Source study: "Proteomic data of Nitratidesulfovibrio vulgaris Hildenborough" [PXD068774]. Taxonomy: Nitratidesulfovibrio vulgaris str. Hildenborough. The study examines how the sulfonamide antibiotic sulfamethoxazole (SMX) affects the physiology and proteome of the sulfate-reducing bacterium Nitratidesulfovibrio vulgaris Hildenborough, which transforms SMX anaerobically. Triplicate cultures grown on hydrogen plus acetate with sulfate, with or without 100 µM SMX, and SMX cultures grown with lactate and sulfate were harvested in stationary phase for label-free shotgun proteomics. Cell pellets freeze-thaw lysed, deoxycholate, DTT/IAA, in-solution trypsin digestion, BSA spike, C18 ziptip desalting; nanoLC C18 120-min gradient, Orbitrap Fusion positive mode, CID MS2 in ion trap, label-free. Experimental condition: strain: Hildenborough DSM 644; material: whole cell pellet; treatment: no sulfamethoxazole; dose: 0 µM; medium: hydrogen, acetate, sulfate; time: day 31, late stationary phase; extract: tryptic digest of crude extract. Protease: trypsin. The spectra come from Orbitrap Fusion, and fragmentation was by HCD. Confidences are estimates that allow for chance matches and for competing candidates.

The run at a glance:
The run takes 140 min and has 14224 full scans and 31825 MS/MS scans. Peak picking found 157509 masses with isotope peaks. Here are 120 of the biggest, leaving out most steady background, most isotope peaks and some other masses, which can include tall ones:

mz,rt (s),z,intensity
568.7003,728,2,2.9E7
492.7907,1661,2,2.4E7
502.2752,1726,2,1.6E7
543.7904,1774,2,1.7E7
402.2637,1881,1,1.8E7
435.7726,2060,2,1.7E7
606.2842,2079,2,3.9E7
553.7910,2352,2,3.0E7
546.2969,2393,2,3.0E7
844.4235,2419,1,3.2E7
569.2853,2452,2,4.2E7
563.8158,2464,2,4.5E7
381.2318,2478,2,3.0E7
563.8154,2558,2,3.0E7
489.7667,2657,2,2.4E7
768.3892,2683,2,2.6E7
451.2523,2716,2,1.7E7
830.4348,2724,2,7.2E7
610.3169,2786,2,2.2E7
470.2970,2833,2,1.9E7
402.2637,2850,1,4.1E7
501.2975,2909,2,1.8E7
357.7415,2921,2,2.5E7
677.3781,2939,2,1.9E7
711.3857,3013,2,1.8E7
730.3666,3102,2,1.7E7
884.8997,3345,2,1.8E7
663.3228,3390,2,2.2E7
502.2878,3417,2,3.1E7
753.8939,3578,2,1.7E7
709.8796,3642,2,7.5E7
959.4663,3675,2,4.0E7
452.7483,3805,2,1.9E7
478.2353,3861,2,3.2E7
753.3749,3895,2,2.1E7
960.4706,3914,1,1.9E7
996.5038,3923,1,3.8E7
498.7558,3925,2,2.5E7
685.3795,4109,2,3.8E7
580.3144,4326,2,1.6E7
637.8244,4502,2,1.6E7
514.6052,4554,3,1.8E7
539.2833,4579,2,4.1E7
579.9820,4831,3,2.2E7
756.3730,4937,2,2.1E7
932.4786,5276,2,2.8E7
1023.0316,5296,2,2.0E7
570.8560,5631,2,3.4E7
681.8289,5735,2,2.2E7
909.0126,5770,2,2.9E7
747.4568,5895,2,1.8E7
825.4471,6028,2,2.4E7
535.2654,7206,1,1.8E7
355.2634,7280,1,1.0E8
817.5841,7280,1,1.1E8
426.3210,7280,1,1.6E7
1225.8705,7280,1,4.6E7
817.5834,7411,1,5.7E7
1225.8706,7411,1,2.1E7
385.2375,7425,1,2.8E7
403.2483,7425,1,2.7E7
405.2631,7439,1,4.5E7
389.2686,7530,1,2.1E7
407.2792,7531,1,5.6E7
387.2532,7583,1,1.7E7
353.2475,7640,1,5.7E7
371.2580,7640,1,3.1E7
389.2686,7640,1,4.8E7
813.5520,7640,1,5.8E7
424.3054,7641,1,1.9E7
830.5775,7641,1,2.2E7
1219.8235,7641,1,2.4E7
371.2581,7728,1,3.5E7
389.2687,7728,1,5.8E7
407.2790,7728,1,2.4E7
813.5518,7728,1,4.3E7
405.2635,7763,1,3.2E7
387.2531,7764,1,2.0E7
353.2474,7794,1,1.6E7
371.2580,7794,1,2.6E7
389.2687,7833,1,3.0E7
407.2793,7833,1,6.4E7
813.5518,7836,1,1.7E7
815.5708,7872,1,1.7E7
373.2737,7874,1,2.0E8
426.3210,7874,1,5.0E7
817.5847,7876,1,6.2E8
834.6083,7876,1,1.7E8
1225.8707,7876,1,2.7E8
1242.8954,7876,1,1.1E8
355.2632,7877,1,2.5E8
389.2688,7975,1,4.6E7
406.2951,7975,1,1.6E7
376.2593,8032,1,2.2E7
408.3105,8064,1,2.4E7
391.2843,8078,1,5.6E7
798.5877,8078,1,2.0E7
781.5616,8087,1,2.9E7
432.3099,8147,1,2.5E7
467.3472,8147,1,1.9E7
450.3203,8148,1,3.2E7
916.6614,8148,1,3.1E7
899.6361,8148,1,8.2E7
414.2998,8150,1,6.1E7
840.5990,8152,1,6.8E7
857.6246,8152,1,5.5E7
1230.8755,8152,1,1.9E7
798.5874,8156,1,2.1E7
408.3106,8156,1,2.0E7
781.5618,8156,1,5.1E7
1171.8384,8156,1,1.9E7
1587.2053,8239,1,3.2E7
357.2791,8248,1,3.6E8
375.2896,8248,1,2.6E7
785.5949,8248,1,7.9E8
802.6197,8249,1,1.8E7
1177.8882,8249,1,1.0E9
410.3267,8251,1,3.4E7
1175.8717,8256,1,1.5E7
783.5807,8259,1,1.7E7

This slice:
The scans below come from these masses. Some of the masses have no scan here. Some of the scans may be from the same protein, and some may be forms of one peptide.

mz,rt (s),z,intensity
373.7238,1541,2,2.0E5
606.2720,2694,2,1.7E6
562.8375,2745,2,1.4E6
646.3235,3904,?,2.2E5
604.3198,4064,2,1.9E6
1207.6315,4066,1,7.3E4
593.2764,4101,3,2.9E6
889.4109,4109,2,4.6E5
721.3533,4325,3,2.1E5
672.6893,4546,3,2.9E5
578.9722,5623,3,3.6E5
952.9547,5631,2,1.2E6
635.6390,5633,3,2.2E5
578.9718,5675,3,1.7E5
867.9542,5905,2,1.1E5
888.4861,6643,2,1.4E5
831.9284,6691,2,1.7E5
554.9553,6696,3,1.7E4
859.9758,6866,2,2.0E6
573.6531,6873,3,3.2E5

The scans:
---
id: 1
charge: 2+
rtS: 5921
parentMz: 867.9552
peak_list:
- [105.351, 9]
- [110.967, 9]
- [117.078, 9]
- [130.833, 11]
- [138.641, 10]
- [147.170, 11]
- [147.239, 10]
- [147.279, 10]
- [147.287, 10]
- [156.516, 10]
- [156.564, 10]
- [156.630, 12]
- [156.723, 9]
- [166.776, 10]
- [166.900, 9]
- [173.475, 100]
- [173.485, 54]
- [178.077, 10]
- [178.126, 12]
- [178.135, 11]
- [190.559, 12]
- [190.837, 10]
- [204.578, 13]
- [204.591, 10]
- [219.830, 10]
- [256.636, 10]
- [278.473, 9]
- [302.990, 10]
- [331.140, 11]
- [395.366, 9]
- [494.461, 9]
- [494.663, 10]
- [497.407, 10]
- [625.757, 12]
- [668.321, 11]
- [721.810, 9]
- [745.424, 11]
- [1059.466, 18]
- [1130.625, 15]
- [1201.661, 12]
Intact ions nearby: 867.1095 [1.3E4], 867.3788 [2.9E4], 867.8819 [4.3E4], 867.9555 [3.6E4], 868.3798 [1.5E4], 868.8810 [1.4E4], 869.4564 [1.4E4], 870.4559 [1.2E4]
ID: LFEGSASGAGLTVEGALR
Confidence: 0.60
From: Pyridine nucleotide-disulfide oxidoreductase (DVU_3212, Q726E1), if the peptide is right
Assignments:
* 745.424 = y7
* 1130.625 = y12
* 1201.661 = y13

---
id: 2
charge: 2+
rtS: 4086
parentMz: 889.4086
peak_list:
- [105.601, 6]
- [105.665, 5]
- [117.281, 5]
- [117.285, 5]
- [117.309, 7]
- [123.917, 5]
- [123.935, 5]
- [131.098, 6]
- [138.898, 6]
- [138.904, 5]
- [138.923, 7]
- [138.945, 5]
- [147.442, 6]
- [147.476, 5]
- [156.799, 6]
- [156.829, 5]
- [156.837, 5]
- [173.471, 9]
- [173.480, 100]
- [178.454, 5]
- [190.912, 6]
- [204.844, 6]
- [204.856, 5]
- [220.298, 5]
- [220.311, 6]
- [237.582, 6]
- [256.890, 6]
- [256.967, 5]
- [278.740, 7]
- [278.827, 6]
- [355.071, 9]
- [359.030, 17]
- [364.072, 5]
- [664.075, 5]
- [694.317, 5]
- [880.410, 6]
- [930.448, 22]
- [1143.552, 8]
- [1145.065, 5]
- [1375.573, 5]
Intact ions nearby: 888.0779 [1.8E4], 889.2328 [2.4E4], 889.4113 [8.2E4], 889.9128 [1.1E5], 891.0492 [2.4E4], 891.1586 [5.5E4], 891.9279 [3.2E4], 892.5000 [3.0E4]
ID: EGYDAVNVHVEQFDR
Confidence: 0.60
From: Pyridine nucleotide-disulfide oxidoreductase (DVU_3212, Q726E1), if the peptide is right
Assignments:
* 694.317 = y5
* 930.448 = y7
* 1143.552 = y9
* 880.410 = p-18^2

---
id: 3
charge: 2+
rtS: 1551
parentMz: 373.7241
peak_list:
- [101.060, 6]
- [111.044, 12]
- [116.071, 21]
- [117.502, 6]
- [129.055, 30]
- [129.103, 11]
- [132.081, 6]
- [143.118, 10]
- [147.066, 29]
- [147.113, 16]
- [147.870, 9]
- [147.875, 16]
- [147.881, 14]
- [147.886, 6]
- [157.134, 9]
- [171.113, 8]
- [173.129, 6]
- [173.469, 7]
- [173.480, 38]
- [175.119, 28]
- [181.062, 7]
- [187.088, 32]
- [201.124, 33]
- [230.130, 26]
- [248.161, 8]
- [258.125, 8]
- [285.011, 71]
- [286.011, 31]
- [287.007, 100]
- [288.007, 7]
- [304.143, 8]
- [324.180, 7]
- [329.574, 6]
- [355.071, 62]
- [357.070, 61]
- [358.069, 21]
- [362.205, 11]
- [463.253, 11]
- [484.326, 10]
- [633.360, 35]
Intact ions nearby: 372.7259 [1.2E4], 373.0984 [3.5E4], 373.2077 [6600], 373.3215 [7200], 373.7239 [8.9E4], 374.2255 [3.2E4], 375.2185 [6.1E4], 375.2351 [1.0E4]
ID: LGLTNTK
Confidence: 0.90
From: Pyridine nucleotide-disulfide oxidoreductase (DVU_3212, Q726E1)
Assignments:
* 147.113 = y1
* 248.161 = y2
* 362.205 = y3
* 463.253 = y4
* 633.360 = y6
* 171.113 = b2
* 129.103 = y1-18
* 143.118 = a2

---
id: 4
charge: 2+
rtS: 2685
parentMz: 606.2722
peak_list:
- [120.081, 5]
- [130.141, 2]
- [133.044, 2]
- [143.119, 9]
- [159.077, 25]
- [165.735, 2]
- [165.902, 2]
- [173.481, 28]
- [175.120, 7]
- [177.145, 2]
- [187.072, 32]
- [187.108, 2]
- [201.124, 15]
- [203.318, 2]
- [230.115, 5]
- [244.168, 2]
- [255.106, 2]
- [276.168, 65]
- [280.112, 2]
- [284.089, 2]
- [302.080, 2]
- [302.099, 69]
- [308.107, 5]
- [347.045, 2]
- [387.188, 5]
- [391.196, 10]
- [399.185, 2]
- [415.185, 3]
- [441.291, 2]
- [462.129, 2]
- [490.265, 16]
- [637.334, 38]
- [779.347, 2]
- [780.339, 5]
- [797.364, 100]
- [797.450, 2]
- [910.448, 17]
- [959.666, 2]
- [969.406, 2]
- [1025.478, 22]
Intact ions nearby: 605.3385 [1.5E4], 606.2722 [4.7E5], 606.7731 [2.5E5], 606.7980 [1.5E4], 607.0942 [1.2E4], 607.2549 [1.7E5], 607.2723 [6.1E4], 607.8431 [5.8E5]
ID: DADIC[Carbamidomethyl]FVDTR
Confidence: 0.99
From: Pyridine nucleotide-disulfide oxidoreductase (DVU_3212, Q726E1)
Assignments:
* 175.120 = y1
* 276.168 = y2
* 391.196 = y3
* 490.265 = y4
* 637.334 = y5
* 797.364 = y6
* 399.185 = y6^2
* 910.448 = y7
* 1025.478 = y8
* 187.072 = b2
* 302.099 = b3
* 415.185 = b4
* 779.347 = y6-18
* 780.339 = y6-17
* 284.089 = b3-18
* 159.077 = a2
* 387.188 = a4
* 280.112 = internal-C[Carbamidomethyl]F-28
* 308.107 = internal-C[Carbamidomethyl]F
* 120.081 = imm F
* 133.044 = imm C(cam)

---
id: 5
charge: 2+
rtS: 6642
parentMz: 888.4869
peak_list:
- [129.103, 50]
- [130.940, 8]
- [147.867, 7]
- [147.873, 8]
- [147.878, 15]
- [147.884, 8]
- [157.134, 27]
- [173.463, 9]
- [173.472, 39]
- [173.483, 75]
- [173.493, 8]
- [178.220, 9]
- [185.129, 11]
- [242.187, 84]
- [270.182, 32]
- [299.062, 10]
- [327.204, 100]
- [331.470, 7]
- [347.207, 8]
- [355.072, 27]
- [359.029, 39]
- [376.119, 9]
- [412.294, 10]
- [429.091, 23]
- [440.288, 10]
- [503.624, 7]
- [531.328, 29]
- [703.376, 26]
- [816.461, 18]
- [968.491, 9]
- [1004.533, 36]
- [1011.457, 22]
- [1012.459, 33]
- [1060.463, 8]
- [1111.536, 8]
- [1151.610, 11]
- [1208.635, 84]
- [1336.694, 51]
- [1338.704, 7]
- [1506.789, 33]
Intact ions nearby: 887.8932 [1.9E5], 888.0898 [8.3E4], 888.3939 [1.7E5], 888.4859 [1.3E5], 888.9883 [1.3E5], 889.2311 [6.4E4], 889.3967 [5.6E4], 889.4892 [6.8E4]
ID: [Carbamidomethyl]-VLGIQGFSTLGDALTAR
Confidence: 0.70
From: Pyridine nucleotide-disulfide oxidoreductase (DVU_3212, Q726E1), if the peptide is right
Assignments:
* 347.207 = y3
* 531.328 = y5
* 703.376 = y7
* 816.461 = y8
* 1004.533 = y10
* 1151.610 = y11
* 1208.635 = y12
* 1336.694 = y13
* 1506.789 = y15
* 270.182 = b2
* 327.204 = b3
* 440.288 = b4
* 129.103 = a1
* 242.187 = a2
* 412.294 = a4
* 157.134 = internal-AL-28
* 185.129 = internal-AL

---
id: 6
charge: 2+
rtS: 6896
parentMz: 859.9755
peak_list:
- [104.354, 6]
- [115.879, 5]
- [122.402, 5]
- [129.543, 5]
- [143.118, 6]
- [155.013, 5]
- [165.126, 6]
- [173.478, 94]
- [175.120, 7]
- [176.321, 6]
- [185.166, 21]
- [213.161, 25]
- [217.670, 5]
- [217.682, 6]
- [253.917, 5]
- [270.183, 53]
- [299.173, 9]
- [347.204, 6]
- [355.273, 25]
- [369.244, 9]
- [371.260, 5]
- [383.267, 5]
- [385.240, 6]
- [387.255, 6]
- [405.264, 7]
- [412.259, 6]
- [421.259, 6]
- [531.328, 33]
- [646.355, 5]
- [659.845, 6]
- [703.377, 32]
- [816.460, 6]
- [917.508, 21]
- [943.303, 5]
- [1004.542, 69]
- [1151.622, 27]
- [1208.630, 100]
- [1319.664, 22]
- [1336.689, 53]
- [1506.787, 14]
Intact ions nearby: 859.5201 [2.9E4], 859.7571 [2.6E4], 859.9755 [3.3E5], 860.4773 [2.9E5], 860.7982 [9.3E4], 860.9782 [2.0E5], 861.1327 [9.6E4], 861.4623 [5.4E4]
ID: VLGIQGFSTLGDALTAR
Confidence: 0.99
From: Pyridine nucleotide-disulfide oxidoreductase (DVU_3212, Q726E1)
Assignments:
* 175.120 = y1
* 347.204 = y3
* 531.328 = y5
* 646.355 = y6
* 703.377 = y7
* 816.460 = y8
* 917.508 = y9
* 1004.542 = y10
* 1208.630 = y12
* 1336.689 = y13
* 1506.787 = y15
* 213.161 = b2
* 270.183 = b3
* 383.267 = b4
* 1319.664 = y13-17
* 659.845 = y13-18^2
* 185.166 = a2
* 355.273 = a4
* 299.173 = internal-GIQ
* 412.259 = internal-LGIQ

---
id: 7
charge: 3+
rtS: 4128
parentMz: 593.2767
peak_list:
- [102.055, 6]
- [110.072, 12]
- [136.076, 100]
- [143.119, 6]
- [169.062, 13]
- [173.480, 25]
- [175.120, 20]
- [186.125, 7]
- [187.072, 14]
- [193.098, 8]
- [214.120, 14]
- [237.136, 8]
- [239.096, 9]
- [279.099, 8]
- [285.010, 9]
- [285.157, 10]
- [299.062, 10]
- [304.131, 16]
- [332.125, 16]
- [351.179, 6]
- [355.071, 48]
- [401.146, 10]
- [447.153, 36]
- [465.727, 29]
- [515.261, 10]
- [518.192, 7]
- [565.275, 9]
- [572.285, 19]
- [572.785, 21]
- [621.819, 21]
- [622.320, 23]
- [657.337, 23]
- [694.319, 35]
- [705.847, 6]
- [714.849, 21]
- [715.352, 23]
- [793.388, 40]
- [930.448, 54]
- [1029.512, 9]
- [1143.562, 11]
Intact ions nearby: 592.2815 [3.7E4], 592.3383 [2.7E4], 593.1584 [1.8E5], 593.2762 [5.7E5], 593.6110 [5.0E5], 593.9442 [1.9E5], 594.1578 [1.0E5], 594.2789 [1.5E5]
ID: EGYDAVNVHVEQFDR
Confidence: 0.99
From: Pyridine nucleotide-disulfide oxidoreductase (DVU_3212, Q726E1)
Assignments:
* 175.120 = y1
* 565.275 = y4
* 694.319 = y5
* 793.388 = y6
* 930.448 = y7
* 465.727 = y7^2
* 1029.512 = y8
* 515.261 = y8^2
* 1143.562 = y9
* 572.285 = y9^2
* 621.819 = y10^2
* 657.337 = y11^2
* 714.849 = y12^2
* 187.072 = b2
* 705.847 = y12-18^2
* 169.062 = b2-18
* 332.125 = b3-18
* 447.153 = b4-18
* 518.192 = b5-18
* 102.055 = a1
* 186.125 = internal-VN-28
* 214.120 = internal-VN
* 237.136 = internal-VH
* 279.099 = internal-YD
* 285.157 = internal-AVN
* 351.179 = internal-NVH
* 110.072 = imm H
* 136.076 = imm Y
* 572.785 = y9^2 13C
* 622.320 = y10^2 13C
* 715.352 = y12^2 13C

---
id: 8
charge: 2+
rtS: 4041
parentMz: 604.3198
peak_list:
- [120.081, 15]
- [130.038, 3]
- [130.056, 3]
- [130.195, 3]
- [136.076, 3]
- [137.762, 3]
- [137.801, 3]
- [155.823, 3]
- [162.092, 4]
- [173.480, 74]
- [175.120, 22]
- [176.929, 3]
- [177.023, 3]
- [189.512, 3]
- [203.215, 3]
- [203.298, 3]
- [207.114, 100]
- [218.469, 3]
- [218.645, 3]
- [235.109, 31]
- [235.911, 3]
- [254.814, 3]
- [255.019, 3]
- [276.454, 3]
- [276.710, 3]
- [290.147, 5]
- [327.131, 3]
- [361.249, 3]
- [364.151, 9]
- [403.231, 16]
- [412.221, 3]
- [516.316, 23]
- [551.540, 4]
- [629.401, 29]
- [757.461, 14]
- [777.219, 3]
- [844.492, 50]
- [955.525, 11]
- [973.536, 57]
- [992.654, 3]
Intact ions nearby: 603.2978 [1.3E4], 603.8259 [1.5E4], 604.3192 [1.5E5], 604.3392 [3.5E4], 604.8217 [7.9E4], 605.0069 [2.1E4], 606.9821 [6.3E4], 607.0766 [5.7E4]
ID: SFESQLILDR
Confidence: 0.99
From: Pyridine nucleotide-disulfide oxidoreductase (DVU_3212, Q726E1)
Assignments:
* 175.120 = y1
* 290.147 = y2
* 403.231 = y3
* 516.316 = y4
* 629.401 = y5
* 757.461 = y6
* 844.492 = y7
* 973.536 = y8
* 235.109 = b2
* 364.151 = b3
* 955.525 = y8-18
* 207.114 = a2
* 120.081 = imm F

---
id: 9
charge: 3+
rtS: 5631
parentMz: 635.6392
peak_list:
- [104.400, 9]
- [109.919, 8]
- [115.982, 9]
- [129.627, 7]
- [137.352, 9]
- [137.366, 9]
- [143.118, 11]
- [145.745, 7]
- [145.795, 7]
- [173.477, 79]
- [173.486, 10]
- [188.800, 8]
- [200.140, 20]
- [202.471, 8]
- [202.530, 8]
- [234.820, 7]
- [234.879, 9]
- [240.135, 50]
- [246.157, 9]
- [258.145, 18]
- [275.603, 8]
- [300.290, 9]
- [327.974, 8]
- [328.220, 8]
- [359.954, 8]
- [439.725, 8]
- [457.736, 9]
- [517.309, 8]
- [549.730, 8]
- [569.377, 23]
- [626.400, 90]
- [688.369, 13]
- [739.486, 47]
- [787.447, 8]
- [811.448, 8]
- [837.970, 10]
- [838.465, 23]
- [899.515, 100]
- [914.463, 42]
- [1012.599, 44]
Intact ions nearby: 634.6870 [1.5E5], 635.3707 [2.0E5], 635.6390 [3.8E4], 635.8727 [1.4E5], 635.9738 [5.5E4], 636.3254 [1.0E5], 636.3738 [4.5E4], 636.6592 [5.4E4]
ID: YGDEWINIPEEELAAR
Confidence: 0.60
From: Pyridine nucleotide-disulfide oxidoreductase (DVU_3212, Q726E1), if the peptide is right
Assignments:
* 246.157 = y2
* 688.369 = y6
* 914.463 = y8
* 457.736 = y8^2
Probable second peptide in the scan: ASVLC[Carbamidomethyl]LGPLLAR [z=2] - b3 258.145, y5 569.377, y6 626.400, y7 739.486, y8 899.515, y9 1012.599

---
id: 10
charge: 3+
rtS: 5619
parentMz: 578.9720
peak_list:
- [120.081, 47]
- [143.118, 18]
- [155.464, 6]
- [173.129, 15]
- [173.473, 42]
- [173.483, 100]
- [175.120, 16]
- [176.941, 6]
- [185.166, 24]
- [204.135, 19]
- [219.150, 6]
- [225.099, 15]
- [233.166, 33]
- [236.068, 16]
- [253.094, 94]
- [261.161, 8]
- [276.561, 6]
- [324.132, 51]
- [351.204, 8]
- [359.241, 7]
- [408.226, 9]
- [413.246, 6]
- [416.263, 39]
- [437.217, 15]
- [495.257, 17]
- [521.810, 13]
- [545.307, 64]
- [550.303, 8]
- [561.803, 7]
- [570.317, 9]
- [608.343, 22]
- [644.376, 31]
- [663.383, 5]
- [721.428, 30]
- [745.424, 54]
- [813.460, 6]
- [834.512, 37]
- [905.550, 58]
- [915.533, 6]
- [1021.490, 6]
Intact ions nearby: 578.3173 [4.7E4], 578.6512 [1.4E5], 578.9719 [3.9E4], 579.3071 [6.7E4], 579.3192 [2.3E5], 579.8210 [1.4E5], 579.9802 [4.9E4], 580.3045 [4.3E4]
ID: LFEGSASGAGLTVEGALR
Confidence: 0.90
From: Pyridine nucleotide-disulfide oxidoreductase (DVU_3212, Q726E1)
Assignments:
* 175.120 = y1
* 359.241 = y3
* 416.263 = y4
* 545.307 = y5
* 644.376 = y6
* 745.424 = y7
* 915.533 = y9
* 261.161 = b2
* 233.166 = a2
* 120.081 = imm F
Probable second peptide in the scan: DHALLISGFGK [z=2] - y2 204.135, b2 253.094, b3 324.132, y3 351.204, y4 408.226, b4 437.217, y5 495.257, b5 550.303, y6 608.343, b6 663.383, y7 721.428, y8 834.512, y9 905.550

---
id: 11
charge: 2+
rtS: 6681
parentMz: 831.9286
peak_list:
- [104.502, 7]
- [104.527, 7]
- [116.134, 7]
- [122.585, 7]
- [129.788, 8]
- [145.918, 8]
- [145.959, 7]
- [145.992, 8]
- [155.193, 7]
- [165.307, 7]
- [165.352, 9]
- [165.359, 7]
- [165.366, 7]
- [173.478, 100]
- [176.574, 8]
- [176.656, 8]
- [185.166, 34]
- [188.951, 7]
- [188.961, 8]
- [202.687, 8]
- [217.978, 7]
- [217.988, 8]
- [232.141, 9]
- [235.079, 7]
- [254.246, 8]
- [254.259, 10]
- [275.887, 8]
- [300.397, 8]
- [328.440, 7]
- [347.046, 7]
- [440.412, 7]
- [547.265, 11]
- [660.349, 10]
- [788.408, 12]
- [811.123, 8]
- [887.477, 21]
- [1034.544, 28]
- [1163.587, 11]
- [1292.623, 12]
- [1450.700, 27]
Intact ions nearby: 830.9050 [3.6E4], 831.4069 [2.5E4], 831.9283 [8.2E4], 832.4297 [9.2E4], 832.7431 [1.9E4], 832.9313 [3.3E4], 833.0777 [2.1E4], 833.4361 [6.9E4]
ID: LVGTEEFVQLWEGR
Confidence: 0.99
From: Pyridine nucleotide-disulfide oxidoreductase (DVU_3212, Q726E1)
Assignments:
* 232.141 = y2
* 547.265 = y4
* 660.349 = y5
* 788.408 = y6
* 887.477 = y7
* 1034.544 = y8
* 1163.587 = y9
* 1292.623 = y10
* 1450.700 = y12
* 185.166 = a2

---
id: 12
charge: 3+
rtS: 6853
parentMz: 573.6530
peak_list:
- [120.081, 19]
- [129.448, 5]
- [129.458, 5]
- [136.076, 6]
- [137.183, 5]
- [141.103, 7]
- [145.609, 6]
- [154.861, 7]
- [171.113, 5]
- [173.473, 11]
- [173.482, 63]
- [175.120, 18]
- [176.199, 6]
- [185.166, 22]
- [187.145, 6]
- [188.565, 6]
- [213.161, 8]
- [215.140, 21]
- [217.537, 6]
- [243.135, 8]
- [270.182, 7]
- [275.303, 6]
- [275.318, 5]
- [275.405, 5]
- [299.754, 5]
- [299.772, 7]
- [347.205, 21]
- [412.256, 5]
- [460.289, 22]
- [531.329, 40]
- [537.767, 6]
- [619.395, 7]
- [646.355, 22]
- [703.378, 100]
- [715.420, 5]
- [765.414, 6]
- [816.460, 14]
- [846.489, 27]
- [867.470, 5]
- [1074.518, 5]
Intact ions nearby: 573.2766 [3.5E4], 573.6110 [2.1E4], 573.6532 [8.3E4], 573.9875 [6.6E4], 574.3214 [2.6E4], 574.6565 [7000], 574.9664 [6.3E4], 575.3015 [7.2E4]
Same neutral mass as scan 6, at another charge. Recurring here: that scan's b2, b3, y1, y3, y5, y6, y7 and y8.
ID: VLGIQGFSTLGDALTAR
Confidence: 0.99
From: Pyridine nucleotide-disulfide oxidoreductase (DVU_3212, Q726E1)
Assignments:
* 175.120 = y1
* 347.205 = y3
* 460.289 = y4
* 531.329 = y5
* 646.355 = y6
* 703.378 = y7
* 816.460 = y8
* 213.161 = b2
* 270.182 = b3
* 715.420 = b7
* 185.166 = a2
* 171.113 = internal-LG
* 187.145 = internal-TL-28
* 215.140 = internal-TL
* 412.256 = internal-LGIQ
* 120.081 = imm F

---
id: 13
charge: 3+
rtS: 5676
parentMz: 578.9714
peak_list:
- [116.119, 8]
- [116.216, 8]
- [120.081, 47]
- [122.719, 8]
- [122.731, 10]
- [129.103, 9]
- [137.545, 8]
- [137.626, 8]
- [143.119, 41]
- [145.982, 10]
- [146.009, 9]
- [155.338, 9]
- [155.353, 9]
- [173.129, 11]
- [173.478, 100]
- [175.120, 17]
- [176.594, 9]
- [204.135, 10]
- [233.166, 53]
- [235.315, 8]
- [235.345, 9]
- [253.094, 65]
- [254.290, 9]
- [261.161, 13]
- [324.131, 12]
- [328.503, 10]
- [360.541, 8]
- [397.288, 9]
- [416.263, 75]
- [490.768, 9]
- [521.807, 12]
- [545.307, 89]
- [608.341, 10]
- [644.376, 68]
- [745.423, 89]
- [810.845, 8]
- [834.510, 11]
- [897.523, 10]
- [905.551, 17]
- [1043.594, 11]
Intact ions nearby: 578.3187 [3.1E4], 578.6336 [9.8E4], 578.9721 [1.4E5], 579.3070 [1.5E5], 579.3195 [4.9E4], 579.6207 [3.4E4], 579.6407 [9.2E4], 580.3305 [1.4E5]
The same precursor as scan 10. The peaks in common include scan 10's b2, y1, y4, y5, y6 and y7.
ID: LFEGSASGAGLTVEGALR
Confidence: 0.90
From: Pyridine nucleotide-disulfide oxidoreductase (DVU_3212, Q726E1)
Assignments:
* 175.120 = y1
* 416.263 = y4
* 545.307 = y5
* 644.376 = y6
* 745.423 = y7
* 1043.594 = y11
* 261.161 = b2
* 897.523 = y9-18
* 233.166 = a2
* 120.081 = imm F

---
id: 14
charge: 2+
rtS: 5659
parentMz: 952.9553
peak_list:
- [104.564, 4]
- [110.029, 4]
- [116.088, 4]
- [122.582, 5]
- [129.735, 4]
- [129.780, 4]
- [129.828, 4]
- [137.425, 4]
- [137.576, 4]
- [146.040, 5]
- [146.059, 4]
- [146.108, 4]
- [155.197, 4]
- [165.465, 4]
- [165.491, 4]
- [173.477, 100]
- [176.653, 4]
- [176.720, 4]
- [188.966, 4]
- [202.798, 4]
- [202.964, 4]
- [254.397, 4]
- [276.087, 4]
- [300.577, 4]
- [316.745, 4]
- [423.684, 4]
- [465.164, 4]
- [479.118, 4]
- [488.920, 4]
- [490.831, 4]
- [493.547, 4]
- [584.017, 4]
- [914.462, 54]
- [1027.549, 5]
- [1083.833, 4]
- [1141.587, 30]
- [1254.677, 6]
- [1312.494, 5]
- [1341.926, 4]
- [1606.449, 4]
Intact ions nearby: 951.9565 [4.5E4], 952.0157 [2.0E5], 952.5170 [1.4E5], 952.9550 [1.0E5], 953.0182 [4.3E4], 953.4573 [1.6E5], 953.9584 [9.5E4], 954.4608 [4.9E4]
ID: YGDEWINIPEEELAAR
Confidence: 0.90
From: Pyridine nucleotide-disulfide oxidoreductase (DVU_3212, Q726E1)
Assignments:
* 914.462 = y8
* 1027.549 = y9
* 1141.587 = y10
* 1254.677 = y11
* 465.164 = b4

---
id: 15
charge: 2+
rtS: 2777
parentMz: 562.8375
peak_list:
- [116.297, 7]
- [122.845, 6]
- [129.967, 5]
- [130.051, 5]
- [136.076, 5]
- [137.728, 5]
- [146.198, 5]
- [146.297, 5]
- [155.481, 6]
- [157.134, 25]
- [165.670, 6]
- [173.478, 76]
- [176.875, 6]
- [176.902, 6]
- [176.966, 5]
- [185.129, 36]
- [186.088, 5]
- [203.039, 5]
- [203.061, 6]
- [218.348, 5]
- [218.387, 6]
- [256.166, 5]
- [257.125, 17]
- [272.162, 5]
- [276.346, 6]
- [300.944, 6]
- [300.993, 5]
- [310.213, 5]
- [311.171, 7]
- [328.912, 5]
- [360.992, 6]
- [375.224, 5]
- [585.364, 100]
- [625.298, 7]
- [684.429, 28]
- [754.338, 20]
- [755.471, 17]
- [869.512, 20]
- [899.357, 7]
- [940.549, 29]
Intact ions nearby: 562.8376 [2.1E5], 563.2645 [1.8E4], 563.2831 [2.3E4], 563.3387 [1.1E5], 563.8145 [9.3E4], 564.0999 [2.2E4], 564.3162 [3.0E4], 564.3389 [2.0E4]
ID: LAANAVPLVEK
Confidence: 0.99
From: Pyridine nucleotide-disulfide oxidoreductase (DVU_3212, Q726E1)
Assignments:
* 375.224 = y3
* 585.364 = y5
* 684.429 = y6
* 755.471 = y7
* 869.512 = y8
* 940.549 = y9
* 185.129 = b2
* 256.166 = b3
* 157.134 = a2
* 186.088 = internal-AN
* 257.125 = internal-AAN
* 310.213 = internal-VPL

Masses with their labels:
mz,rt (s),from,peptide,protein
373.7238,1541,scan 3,LGLTNTK,Pyridine nucleotide-disulfide oxidoreductase (Q726E1)
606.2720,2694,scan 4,DADIC[Carbamidomethyl]FVDTR,Pyridine nucleotide-disulfide oxidoreductase (Q726E1)
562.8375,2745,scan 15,LAANAVPLVEK,Pyridine nucleotide-disulfide oxidoreductase (Q726E1)
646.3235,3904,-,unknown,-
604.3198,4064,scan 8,SFESQLILDR,Pyridine nucleotide-disulfide oxidoreductase (Q726E1)
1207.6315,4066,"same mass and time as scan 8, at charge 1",SFESQLILDR,Pyridine nucleotide-disulfide oxidoreductase (Q726E1)
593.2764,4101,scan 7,EGYDAVNVHVEQFDR,Pyridine nucleotide-disulfide oxidoreductase (Q726E1)
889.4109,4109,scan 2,EGYDAVNVHVEQFDR (uncertain),"Pyridine nucleotide-disulfide oxidoreductase (Q726E1), if the peptide is right"
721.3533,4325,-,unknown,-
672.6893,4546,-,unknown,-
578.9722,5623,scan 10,LFEGSASGAGLTVEGALR,Pyridine nucleotide-disulfide oxidoreductase (Q726E1)
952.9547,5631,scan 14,YGDEWINIPEEELAAR,Pyridine nucleotide-disulfide oxidoreductase (Q726E1)
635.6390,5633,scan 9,YGDEWINIPEEELAAR (uncertain),"Pyridine nucleotide-disulfide oxidoreductase (Q726E1), if the peptide is right"
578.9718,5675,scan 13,LFEGSASGAGLTVEGALR,Pyridine nucleotide-disulfide oxidoreductase (Q726E1)
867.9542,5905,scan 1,LFEGSASGAGLTVEGALR (uncertain),"Pyridine nucleotide-disulfide oxidoreductase (Q726E1), if the peptide is right"
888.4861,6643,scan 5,[Carbamidomethyl]-VLGIQGFSTLGDALTAR (uncertain),"Pyridine nucleotide-disulfide oxidoreductase (Q726E1), if the peptide is right"
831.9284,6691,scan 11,LVGTEEFVQLWEGR,Pyridine nucleotide-disulfide oxidoreductase (Q726E1)
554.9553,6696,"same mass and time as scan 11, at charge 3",LVGTEEFVQLWEGR,Pyridine nucleotide-disulfide oxidoreductase (Q726E1)
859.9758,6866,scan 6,VLGIQGFSTLGDALTAR,Pyridine nucleotide-disulfide oxidoreductase (Q726E1)
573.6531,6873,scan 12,VLGIQGFSTLGDALTAR,Pyridine nucleotide-disulfide oxidoreductase (Q726E1)

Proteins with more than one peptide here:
- Scans 3, 4, 6, 7, 8, 10, 11, 12, 13, 14 and 15: 9 peptides of Pyridine nucleotide-disulfide oxidoreductase (DVU_3212, Q726E1). These scans cover residues 343-375, 398-414, 466-479, 481-517 and 537-553 of its 569 residues. Scans 1, 2, 5 and 9 may belong here too.